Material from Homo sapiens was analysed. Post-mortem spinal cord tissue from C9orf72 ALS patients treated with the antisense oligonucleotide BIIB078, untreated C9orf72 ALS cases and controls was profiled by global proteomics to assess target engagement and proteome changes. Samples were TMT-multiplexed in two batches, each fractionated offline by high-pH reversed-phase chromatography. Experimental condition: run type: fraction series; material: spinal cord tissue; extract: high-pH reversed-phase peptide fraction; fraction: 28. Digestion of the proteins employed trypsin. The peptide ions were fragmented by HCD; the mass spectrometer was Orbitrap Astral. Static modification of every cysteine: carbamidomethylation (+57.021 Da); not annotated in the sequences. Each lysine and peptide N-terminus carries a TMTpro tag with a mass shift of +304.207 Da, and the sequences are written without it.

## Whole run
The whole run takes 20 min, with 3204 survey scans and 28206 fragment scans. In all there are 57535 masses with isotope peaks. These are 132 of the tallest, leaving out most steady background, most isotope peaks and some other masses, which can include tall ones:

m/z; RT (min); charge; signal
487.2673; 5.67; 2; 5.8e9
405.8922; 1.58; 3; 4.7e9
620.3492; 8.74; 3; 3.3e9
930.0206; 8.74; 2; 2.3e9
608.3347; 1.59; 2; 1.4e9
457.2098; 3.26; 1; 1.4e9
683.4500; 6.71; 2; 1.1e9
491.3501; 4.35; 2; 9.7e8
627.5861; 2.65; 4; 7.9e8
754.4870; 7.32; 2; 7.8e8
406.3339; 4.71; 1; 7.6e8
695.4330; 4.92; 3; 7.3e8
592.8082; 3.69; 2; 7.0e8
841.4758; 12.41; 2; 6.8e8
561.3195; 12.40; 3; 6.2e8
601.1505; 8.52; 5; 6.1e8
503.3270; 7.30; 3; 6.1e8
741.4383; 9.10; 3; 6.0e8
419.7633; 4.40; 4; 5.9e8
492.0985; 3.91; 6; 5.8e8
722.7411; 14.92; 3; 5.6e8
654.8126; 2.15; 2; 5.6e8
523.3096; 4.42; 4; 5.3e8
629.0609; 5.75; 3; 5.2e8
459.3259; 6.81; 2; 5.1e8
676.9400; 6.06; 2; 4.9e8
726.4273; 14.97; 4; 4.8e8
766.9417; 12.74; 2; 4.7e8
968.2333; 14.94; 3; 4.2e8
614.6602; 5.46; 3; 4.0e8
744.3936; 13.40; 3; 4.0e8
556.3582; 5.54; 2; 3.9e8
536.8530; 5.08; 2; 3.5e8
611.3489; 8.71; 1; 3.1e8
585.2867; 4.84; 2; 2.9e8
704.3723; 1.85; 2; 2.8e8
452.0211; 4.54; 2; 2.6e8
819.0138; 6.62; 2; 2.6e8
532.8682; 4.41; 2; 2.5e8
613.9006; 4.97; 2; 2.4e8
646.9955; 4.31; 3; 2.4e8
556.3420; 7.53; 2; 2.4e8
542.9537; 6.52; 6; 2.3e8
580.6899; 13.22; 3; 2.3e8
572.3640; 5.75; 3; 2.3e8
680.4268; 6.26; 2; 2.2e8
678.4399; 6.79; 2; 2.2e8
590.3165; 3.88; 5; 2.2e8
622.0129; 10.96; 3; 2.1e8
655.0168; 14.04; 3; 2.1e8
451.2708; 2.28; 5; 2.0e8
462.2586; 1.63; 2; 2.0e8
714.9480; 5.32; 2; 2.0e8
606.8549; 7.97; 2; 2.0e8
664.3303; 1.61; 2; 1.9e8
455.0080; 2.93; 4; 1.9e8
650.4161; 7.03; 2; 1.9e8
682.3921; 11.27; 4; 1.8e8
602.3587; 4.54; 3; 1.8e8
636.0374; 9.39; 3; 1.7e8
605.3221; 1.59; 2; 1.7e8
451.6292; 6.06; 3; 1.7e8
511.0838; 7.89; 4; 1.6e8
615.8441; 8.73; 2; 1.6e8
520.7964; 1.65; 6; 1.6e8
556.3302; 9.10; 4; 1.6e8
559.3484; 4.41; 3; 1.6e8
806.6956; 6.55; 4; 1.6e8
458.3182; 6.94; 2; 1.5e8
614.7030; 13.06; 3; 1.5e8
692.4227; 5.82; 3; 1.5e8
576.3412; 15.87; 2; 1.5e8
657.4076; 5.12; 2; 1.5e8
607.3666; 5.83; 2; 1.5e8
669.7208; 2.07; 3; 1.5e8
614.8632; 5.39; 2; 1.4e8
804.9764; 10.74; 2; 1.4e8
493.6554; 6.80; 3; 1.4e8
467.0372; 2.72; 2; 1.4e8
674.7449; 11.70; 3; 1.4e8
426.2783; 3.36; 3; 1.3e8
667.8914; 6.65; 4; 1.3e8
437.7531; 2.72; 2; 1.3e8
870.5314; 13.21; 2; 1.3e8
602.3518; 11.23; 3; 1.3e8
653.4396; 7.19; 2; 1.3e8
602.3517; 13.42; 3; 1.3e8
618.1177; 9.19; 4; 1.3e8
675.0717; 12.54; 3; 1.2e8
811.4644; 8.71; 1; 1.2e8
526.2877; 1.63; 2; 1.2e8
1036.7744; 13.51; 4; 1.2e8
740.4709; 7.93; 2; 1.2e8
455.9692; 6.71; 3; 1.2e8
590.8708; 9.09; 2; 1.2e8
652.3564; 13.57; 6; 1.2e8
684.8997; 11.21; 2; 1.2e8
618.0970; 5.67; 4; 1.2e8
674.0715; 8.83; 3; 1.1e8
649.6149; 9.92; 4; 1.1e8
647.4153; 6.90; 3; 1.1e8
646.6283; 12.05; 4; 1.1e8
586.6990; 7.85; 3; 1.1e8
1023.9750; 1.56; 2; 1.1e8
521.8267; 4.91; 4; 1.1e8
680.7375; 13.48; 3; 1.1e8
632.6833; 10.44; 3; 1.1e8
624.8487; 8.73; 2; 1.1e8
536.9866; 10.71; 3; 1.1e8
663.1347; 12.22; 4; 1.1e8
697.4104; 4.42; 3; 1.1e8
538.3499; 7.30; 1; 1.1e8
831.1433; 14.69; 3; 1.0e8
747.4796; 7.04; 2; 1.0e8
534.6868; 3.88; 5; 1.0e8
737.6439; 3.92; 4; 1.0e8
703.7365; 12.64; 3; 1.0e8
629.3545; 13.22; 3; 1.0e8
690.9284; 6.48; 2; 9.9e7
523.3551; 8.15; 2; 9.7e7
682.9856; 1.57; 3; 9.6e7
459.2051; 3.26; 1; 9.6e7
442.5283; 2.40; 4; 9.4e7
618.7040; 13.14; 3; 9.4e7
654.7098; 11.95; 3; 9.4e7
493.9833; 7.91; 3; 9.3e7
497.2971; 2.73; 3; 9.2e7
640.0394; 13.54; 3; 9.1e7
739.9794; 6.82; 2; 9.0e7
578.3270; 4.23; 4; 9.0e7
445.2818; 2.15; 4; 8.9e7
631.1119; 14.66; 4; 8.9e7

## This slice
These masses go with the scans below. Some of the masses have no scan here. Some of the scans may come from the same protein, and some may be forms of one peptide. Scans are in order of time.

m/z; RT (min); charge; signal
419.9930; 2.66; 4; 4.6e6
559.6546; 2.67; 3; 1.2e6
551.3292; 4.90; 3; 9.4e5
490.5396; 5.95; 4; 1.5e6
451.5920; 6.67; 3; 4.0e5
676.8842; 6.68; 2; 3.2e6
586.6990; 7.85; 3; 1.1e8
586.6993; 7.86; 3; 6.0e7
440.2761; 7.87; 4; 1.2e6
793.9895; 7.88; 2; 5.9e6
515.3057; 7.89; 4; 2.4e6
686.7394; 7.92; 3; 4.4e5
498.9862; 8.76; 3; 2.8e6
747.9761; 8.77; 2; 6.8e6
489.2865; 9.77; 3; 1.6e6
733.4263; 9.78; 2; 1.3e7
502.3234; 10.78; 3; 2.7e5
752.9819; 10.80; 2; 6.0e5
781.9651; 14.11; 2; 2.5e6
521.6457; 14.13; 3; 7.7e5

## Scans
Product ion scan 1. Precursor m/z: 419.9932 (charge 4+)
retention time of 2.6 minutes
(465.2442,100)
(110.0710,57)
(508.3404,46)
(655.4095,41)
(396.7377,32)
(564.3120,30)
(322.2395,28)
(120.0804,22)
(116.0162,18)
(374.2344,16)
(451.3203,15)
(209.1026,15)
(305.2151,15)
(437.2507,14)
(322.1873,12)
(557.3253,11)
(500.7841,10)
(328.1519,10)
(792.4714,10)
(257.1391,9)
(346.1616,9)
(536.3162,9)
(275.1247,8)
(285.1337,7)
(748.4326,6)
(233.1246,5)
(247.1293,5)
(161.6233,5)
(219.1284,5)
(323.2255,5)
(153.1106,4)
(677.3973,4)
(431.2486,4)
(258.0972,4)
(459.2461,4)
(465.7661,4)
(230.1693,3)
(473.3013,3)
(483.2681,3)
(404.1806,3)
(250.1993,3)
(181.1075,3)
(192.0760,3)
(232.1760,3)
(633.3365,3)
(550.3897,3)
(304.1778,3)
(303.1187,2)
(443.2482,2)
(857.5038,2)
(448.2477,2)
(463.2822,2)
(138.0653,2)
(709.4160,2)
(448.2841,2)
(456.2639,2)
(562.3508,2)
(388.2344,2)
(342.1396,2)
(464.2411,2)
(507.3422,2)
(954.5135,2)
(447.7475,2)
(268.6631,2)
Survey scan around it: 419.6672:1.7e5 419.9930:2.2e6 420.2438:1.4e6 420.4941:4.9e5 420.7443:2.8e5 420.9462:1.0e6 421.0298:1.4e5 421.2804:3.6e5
Identified fragments: 465.2442 (b1), 110.0710 (imm(H)), 508.3404 (y2), 655.4095 (y3), 396.7377 (y4^2+), 564.3120 (b2), 120.0804 (imm(F)), 451.3203 (y1), 209.1026 (internal-AH), 305.2151 (cleaved tag), 437.2507 (a1), 322.1873 (internal-LAH), 557.3253 (y7^2+), 500.7841 (y6^2+), 792.4714 (y4), 257.1391 (internal-HF-28), 346.1616 (internal-AHH), 536.3162 (a2), 275.1247 (internal-HH), 285.1337 (internal-HF), 748.4326 (b4), 247.1293 (internal-HH-28), 677.3973 (b3), 459.2461 (internal-LAHH), 181.1075 (internal-AH-28), 443.2482 (b5^2+)
Peptide: CVLAHHFGK (prob. 0.99)
Protein: Hemoglobin subunit beta (HBB, P68871) (or a close relative)

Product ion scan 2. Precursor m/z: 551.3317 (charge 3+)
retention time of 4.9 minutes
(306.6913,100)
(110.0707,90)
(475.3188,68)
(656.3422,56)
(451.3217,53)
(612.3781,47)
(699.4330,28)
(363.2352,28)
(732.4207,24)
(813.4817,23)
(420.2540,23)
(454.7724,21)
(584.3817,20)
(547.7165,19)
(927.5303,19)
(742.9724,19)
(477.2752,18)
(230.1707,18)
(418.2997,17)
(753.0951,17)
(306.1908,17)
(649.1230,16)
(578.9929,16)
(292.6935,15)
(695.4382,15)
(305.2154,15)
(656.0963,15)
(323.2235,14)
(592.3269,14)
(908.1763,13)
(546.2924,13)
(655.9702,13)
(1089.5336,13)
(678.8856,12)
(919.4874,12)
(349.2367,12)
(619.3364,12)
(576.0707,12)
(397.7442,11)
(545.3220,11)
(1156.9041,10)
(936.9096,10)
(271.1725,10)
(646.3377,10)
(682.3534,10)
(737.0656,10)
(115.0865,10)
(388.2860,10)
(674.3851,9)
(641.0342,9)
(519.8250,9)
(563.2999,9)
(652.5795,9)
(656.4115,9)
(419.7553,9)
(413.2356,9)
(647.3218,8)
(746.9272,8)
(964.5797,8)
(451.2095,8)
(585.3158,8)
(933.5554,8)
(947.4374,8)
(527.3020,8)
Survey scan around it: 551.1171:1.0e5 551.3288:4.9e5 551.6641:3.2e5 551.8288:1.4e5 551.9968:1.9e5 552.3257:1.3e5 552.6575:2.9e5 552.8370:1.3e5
Identified fragments: 306.6913 (b3^2+), 110.0707 (imm(H)), 475.3188 (b2), 451.3217 (y1), 612.3781 (b3), 699.4330 (y3), 363.2352 (b4^2+), 813.4817 (y4), 420.2540 (b5^2+), 584.3817 (a3), 927.5303 (y5), 477.2752 (b6^2+), 418.2997 (b1), 305.2154 (cleaved tag), 592.3269 (b8-18^2+), 545.3220 (prec-18^3+)
Peptide: LGHLNNFTK (prob. 0.98)
Protein: Rapamycin-insensitive companion of mTOR (RICTOR, Q6R327)

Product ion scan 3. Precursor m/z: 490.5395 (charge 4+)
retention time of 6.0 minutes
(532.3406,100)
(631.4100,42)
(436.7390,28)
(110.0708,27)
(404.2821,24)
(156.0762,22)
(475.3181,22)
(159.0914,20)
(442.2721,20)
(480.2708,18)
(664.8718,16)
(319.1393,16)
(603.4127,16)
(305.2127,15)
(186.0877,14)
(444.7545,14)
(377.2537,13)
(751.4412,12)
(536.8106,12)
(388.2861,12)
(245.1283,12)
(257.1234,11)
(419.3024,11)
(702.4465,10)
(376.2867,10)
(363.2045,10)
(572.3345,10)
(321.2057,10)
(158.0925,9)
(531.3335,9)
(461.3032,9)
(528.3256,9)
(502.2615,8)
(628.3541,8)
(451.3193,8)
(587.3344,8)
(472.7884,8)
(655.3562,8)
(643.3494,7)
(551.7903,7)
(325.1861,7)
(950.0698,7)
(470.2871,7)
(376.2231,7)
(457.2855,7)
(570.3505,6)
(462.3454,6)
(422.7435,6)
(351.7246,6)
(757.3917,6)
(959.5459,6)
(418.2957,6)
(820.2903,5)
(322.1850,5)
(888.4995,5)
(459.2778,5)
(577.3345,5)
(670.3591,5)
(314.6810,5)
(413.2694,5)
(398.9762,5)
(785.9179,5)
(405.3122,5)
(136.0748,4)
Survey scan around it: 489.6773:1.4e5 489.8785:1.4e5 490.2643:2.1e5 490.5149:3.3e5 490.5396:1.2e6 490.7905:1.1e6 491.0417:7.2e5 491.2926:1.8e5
Identified fragments: 532.3406 (b3), 631.4100 (b4), 110.0708 (imm(H)), 404.2821 (b1), 156.0762 (y1), 475.3181 (b2), 480.2708 (y5^2+), 664.8718 (y9^2+), 319.1393 (y2), 603.4127 (a4), 305.2127 (cleaved tag), 186.0877 (internal-AN), 444.7545 (y4^2+), 751.4412 (y3), 536.8106 (y6^2+), 257.1234 (internal-ANA), 702.4465 (b5), 376.2867 (a1), 572.3345 (y7^2+), 158.0925 (internal-AN-28), 376.2231 (y3^2+), 959.5459 (y5), 322.1850 (internal-LAH), 888.4995 (y4), 136.0748 (imm(Y))
Peptide: VAGVANALAHKYH (prob. 0.99)
Protein: Hemoglobin subunit beta (HBB, P68871) (or a close relative)

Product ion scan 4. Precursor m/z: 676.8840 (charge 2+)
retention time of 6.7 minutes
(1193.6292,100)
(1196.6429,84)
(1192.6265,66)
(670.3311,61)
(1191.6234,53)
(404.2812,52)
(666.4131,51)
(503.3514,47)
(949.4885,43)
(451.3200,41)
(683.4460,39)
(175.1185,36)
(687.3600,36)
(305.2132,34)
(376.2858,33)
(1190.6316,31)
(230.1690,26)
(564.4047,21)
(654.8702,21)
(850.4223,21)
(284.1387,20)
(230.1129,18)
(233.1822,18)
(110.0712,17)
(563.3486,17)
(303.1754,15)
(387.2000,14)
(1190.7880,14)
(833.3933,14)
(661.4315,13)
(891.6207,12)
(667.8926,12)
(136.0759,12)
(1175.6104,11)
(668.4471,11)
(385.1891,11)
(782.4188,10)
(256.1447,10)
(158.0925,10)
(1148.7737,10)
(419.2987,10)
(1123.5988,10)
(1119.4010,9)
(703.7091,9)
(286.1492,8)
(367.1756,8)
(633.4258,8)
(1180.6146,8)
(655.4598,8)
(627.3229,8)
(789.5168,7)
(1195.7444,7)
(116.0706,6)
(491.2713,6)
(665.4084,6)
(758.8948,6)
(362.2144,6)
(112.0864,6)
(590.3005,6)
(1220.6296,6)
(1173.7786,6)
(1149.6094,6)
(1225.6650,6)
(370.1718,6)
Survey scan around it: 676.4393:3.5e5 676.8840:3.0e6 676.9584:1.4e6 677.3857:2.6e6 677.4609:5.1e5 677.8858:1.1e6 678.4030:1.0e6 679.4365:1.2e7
Identified fragments: 670.3311 (y5-17), 404.2812 (b1), 666.4131 (b3), 503.3514 (b2), 949.4885 (y7), 175.1185 (y1), 687.3600 (y5), 305.2132 (cleaved tag), 376.2858 (a1), 850.4223 (y6), 303.1754 (y2), 387.2000 (y3-17), 833.3933 (y6-17), 136.0759 (imm(Y)), 385.1891 (internal-PWT), 158.0925 (y1-17), 286.1492 (y2-17), 367.1756 (internal-PWT-18), 112.0864 (imm(R-17)), 590.3005 (y4)
Peptide: VVYPWTQR (prob. 0.99)
Protein: Hemoglobin subunit beta (HBB, P68871) (or a close relative)

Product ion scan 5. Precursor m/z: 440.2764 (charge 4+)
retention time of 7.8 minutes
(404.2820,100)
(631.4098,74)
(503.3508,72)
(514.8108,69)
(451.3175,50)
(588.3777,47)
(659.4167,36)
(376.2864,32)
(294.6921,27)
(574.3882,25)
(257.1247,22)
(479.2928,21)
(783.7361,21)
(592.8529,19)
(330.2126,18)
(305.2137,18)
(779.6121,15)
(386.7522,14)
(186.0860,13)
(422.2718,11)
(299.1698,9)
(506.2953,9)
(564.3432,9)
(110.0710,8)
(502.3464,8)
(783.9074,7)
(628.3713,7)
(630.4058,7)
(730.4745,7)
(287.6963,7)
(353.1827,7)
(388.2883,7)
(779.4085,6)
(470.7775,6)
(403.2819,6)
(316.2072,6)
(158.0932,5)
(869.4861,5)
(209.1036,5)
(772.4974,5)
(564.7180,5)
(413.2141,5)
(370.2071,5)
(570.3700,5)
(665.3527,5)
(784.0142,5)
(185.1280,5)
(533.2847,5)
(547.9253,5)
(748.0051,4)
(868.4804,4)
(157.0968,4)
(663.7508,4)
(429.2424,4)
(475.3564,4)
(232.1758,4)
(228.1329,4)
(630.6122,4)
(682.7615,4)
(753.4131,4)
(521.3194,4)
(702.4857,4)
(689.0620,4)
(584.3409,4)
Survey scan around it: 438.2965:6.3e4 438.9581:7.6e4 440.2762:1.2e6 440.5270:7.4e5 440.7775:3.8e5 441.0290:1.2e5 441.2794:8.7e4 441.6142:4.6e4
Identified fragments: 404.2820 (b1), 631.4098 (b4), 503.3508 (b2), 514.8108 (y7^2+), 451.3175 (y1), 588.3777 (y2), 659.4167 (y3), 376.2864 (a1), 294.6921 (y2^2+), 574.3882 (b3), 257.1247 (internal-ANA), 479.2928 (y6^2+), 592.8529 (y9^2+), 330.2126 (y3^2+), 305.2137 (cleaved tag), 386.7522 (y4^2+), 186.0860 (internal-AN), 422.2718 (y5^2+), 299.1698 (internal-NAL), 506.2953 (y7-17^2+), 564.3432 (y8^2+), 110.0710 (imm(H)), 628.3713 (y10^2+), 730.4745 (b5), 470.7775 (y6-17^2+), 158.0932 (internal-AN-28), 209.1036 (internal-AH), 772.4974 (y4), 370.2071 (internal-ANAL), 570.3700 (y2-18), 185.1280 (internal-AL), 157.0968 (internal-GV), 475.3564 (a2), 228.1329 (internal-VAG), 702.4857 (a5), 584.3409 (y9-17^2+)
Peptide: VVAGVANALAHK (prob. 0.99)
Protein: Hemoglobin subunit beta (HBB, P68871) (or a close relative)

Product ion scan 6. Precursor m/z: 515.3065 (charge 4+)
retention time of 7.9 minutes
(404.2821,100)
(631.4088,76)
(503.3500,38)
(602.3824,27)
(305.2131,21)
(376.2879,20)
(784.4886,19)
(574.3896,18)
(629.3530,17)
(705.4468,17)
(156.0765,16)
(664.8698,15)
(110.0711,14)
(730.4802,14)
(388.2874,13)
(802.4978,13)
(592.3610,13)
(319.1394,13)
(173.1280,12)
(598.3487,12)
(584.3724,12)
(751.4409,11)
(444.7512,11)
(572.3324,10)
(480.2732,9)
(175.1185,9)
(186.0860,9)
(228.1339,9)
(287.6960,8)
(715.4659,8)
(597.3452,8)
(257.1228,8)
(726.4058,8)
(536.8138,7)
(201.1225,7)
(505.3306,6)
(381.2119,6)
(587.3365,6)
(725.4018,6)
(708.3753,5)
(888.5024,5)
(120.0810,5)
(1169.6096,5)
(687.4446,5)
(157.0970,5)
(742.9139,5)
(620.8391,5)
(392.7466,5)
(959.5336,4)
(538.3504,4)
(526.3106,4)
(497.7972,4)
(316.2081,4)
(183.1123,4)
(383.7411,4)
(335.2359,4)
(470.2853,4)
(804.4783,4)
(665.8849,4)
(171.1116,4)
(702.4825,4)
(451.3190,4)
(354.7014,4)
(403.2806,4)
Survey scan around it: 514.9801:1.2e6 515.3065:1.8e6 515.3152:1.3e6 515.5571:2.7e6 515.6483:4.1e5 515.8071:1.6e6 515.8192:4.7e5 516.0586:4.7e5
Relative to scan 3, this peptide measures about 99.07 Da heavier. Recurring here: that scan's y3, y4, y4^2+, y5, y5^2+, y6^2+, y7^2+ and y9^2+. Shifted by that mass: that scan's b2 to 574.3896 (b3 here), b3 to 631.4088 (b4 here), b4 to 730.4802 (b5 here).
Identified fragments: 404.2821 (b1), 631.4088 (b4), 503.3500 (b2), 305.2131 (cleaved tag), 376.2879 (a1), 574.3896 (b3), 629.3530 (y8^2+), 156.0765 (y1), 664.8698 (y9^2+), 110.0711 (imm(H)), 730.4802 (b5), 319.1394 (y2), 751.4409 (y3), 444.7512 (y4^2+), 572.3324 (y7^2+), 480.2732 (y5^2+), 186.0860 (internal-AN), 228.1339 (internal-VAG), 257.1228 (internal-ANA), 536.8138 (y6^2+), 888.5024 (y4), 157.0970 (internal-GV), 742.9139 (y11^2+), 620.8391 (y8-17^2+), 959.5336 (y5), 171.1116 (internal-VA), 702.4825 (a5)
Peptide: VVAGVANALAHKYH (prob. 0.99)
Protein: Hemoglobin subunit beta (HBB, P68871) (or a close relative)

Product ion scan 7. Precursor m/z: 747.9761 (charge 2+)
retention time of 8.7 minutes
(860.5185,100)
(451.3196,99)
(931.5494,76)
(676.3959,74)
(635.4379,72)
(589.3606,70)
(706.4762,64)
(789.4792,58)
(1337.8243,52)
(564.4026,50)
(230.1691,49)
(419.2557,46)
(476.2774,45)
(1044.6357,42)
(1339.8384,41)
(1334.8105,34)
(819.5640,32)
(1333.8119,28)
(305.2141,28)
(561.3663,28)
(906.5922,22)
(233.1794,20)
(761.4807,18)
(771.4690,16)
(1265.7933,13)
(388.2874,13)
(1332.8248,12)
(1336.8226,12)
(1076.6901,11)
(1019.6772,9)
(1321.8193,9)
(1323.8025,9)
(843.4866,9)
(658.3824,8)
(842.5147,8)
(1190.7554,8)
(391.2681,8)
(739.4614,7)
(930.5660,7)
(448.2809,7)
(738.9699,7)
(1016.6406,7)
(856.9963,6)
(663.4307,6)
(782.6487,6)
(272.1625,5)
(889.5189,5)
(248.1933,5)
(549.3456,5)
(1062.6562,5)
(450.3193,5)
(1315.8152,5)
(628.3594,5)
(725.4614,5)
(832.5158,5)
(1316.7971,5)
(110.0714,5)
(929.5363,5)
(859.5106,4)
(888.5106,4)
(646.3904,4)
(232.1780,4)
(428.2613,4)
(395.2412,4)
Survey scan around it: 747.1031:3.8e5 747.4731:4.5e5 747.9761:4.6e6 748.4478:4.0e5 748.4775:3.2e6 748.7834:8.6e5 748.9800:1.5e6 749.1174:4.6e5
Identified fragments: 860.5185 (b6), 451.3196 (y1), 931.5494 (b7), 676.3959 (b4), 635.4379 (y3), 589.3606 (b3), 706.4762 (y4), 789.4792 (b5), 564.4026 (y2), 419.2557 (b1), 476.2774 (b2), 1044.6357 (b8), 819.5640 (y5), 305.2141 (cleaved tag), 561.3663 (a3), 906.5922 (y6), 761.4807 (a5), 771.4690 (b5-18), 1076.6901 (y8), 1019.6772 (y7), 843.4866 (b6-17), 658.3824 (b4-18), 739.4614 (prec-17^2+), 448.2809 (a2), 738.9699 (prec-18^2+), 1016.6406 (a8), 832.5158 (a6)
Peptide: NGLSLAALK (prob. 0.99)
Protein: Histone H1.5 (H1-5, P16401)

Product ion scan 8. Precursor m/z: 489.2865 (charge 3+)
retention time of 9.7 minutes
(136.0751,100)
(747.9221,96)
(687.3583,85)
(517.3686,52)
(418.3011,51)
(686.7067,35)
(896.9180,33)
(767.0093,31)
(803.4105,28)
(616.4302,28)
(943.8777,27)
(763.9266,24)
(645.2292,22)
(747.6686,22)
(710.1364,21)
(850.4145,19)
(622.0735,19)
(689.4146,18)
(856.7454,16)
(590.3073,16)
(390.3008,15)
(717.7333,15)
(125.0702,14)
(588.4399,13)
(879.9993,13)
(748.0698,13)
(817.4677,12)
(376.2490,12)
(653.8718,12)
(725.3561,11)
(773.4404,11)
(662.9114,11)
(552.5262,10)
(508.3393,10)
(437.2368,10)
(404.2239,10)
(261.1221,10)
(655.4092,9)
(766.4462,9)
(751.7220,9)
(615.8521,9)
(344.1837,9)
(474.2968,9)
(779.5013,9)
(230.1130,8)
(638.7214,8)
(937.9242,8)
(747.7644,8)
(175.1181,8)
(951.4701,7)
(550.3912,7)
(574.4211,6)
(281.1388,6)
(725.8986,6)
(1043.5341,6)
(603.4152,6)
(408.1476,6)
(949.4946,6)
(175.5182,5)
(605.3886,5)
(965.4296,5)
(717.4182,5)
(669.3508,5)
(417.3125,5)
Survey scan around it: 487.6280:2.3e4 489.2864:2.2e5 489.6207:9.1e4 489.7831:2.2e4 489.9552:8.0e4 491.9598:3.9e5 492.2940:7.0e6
Relative to scan 4, the neutral mass is about 113.08 Da heavier. Shared peaks include scan 4's y1, y4, y5, y6 and y7. Moved by the same mass: that scan's b1 to 517.3686 (b2 here), b2 to 616.4302 (b3 here), b3 to 779.5013 (b4 here).
Identified fragments: 136.0751 (imm(Y)), 687.3583 (y5), 517.3686 (b2), 418.3011 (b1), 616.4302 (b3), 850.4145 (y6), 590.3073 (y4), 390.3008 (a1), 588.4399 (a3), 404.2239 (y3), 344.1837 (y5^2+), 779.5013 (b4), 175.1181 (y1), 949.4946 (y7), 669.3508 (y5-18)
Peptide: LVVYPWTQR (prob. 0.99)
Protein: Hemoglobin subunit beta (HBB, P68871) (or a close relative)

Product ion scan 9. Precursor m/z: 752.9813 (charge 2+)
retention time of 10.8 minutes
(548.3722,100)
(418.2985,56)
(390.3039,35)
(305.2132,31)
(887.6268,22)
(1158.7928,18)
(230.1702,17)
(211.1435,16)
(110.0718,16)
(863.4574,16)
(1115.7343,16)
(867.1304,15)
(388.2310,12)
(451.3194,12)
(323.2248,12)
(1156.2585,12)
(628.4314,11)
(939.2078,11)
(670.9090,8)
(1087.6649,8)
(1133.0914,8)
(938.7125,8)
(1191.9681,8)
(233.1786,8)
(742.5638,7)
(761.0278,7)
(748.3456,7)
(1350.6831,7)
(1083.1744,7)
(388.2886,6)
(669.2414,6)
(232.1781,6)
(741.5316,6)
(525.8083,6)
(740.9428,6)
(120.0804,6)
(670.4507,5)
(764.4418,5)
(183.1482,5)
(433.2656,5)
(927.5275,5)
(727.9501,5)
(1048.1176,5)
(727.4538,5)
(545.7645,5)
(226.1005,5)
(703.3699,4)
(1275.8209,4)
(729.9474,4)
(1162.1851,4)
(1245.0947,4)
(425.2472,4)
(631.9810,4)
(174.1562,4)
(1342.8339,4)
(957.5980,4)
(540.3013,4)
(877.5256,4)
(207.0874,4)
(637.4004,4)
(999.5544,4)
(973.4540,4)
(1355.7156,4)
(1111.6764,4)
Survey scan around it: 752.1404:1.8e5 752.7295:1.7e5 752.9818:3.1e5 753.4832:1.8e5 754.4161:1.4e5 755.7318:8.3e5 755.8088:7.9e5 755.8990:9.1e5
Identified fragments: 548.3722 (y2), 418.2985 (b1), 390.3039 (a1), 305.2132 (cleaved tag), 451.3194 (y1), 628.4314 (b3), 1087.6649 (y7), 741.5316 (b4), 764.4418 (y4), 957.5980 (b6), 540.3013 (internal-PLLTD), 877.5256 (y5)
Peptide: IPLLTDPK (prob. 0.95)
Protein: Epoxide hydrolase 1 (EPHX1, P07099)

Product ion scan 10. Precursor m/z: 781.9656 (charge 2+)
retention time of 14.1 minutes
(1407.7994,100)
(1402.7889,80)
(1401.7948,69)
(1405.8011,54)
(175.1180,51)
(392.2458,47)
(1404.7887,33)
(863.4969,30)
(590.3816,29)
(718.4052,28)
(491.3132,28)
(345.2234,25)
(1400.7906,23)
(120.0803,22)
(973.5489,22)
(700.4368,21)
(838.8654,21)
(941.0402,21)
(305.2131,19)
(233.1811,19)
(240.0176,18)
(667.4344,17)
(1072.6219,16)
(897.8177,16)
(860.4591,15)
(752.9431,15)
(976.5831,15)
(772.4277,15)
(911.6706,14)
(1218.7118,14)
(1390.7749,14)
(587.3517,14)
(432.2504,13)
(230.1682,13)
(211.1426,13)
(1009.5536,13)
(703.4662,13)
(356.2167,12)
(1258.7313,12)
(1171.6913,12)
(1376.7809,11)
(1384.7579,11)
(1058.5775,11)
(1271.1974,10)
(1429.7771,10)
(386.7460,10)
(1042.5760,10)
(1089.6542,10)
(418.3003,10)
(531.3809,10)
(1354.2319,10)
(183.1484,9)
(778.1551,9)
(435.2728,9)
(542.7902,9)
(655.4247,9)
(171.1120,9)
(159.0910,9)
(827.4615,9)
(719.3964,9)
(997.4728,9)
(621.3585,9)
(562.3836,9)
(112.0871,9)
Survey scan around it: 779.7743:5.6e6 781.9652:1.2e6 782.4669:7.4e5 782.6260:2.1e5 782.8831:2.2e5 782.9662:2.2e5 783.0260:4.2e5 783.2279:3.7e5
Identified fragments: 175.1180 (y1), 392.2458 (b1), 863.4969 (b5), 590.3816 (b3), 491.3132 (b2), 345.2234 (y3), 973.5489 (y8), 700.4368 (y6), 305.2131 (cleaved tag), 1072.6219 (y9), 860.4591 (y7), 976.5831 (b6), 1218.7118 (b8), 587.3517 (y5), 703.4662 (b4), 356.2167 (internal-LLE), 1171.6913 (y10), 1089.6542 (b7), 562.3836 (a3), 112.0871 (imm(R-17))
Peptide: SVVLCLLEVAR (prob. 0.99)
Protein: GAS2-like protein 1 (GAS2L1, Q99501)

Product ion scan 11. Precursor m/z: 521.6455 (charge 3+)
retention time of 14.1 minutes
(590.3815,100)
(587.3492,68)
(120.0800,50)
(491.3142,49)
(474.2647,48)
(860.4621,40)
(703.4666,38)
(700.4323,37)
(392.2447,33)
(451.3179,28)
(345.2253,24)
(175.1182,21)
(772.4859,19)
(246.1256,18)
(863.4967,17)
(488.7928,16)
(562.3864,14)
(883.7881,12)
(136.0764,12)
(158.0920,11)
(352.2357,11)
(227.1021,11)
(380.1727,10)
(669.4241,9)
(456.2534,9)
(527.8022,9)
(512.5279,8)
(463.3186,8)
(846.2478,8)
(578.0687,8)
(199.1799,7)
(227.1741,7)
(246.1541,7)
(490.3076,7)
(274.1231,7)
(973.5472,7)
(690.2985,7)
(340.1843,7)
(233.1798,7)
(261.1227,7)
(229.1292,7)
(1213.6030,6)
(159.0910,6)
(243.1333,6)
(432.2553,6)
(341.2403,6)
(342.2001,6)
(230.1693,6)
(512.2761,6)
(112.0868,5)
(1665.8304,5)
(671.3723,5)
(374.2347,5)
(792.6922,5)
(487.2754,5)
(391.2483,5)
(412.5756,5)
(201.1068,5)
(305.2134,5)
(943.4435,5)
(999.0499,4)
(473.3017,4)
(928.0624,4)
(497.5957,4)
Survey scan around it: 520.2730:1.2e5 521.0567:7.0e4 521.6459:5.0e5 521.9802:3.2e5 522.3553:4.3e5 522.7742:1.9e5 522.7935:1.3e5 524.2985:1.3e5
Same neutral mass as scan 10, at another charge and at about the same time. Shared peaks include that scan's b4, b5, y1, y3, y5, y6, y7 and y8.
Identified fragments: 590.3815 (b3), 587.3492 (y5), 491.3142 (b2), 474.2647 (y4), 860.4621 (y7), 703.4666 (b4), 700.4323 (y6), 392.2447 (b1), 345.2253 (y3), 175.1182 (y1), 246.1256 (internal-LC-28), 863.4967 (b5), 562.3864 (a3), 158.0920 (y1-17), 456.2534 (y4-18), 527.8022 (y9-18^2+), 463.3186 (a2), 199.1799 (internal-LL-28), 227.1741 (internal-LL), 246.1541 (y2), 274.1231 (internal-LC), 973.5472 (y8), 229.1292 (y2-17), 243.1333 (internal-LE), 342.2001 (internal-LEV), 112.0868 (imm(R-17)), 487.2754 (y8^2+), 305.2134 (cleaved tag), 473.3017 (b2-18)
Peptide: SVVLCLLEVAR (prob. 0.99)
Protein: GAS2-like protein 1 (GAS2L1, Q99501)

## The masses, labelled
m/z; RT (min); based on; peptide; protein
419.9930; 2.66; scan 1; CVLAHHFGK; HBB (or a close relative)
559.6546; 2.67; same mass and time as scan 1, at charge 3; CVLAHHFGK; HBB (or a close relative)
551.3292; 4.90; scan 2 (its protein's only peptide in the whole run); LGHLNNFTK; RICTOR (rests on one peptide)
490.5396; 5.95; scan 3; VAGVANALAHKYH; HBB (or a close relative)
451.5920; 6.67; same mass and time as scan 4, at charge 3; VVYPWTQR; HBB (or a close relative)
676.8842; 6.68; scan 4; VVYPWTQR; HBB (or a close relative)
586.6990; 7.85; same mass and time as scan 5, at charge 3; VVAGVANALAHK; HBB (or a close relative)
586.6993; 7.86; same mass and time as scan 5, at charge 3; VVAGVANALAHK; HBB (or a close relative)
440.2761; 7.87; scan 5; VVAGVANALAHK; HBB (or a close relative)
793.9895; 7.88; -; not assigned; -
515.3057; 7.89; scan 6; VVAGVANALAHKYH; HBB (or a close relative)
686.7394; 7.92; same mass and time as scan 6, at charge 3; VVAGVANALAHKYH; HBB (or a close relative)
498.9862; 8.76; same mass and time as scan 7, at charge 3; NGLSLAALK; H1-5
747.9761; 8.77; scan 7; NGLSLAALK; H1-5
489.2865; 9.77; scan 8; LVVYPWTQR; HBB (or a close relative)
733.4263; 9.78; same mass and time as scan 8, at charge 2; LVVYPWTQR; HBB (or a close relative)
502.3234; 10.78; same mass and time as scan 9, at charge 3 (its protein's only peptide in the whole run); IPLLTDPK; EPHX1 (rests on one peptide)
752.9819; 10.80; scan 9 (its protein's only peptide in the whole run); IPLLTDPK; EPHX1 (rests on one peptide)
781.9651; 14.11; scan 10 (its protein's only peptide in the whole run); SVVLCLLEVAR; GAS2L1 (rests on one peptide)
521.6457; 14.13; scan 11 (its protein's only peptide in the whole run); SVVLCLLEVAR; GAS2L1 (rests on one peptide)

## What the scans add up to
- Scans 1, 3, 4, 5, 6 and 8: 6 peptides of Hemoglobin subunit beta (HBB, P68871). These scans cover residues 33-41, 113-121 and 134-147 of its 147 residues. 5 of the peptides could also come from a close relative.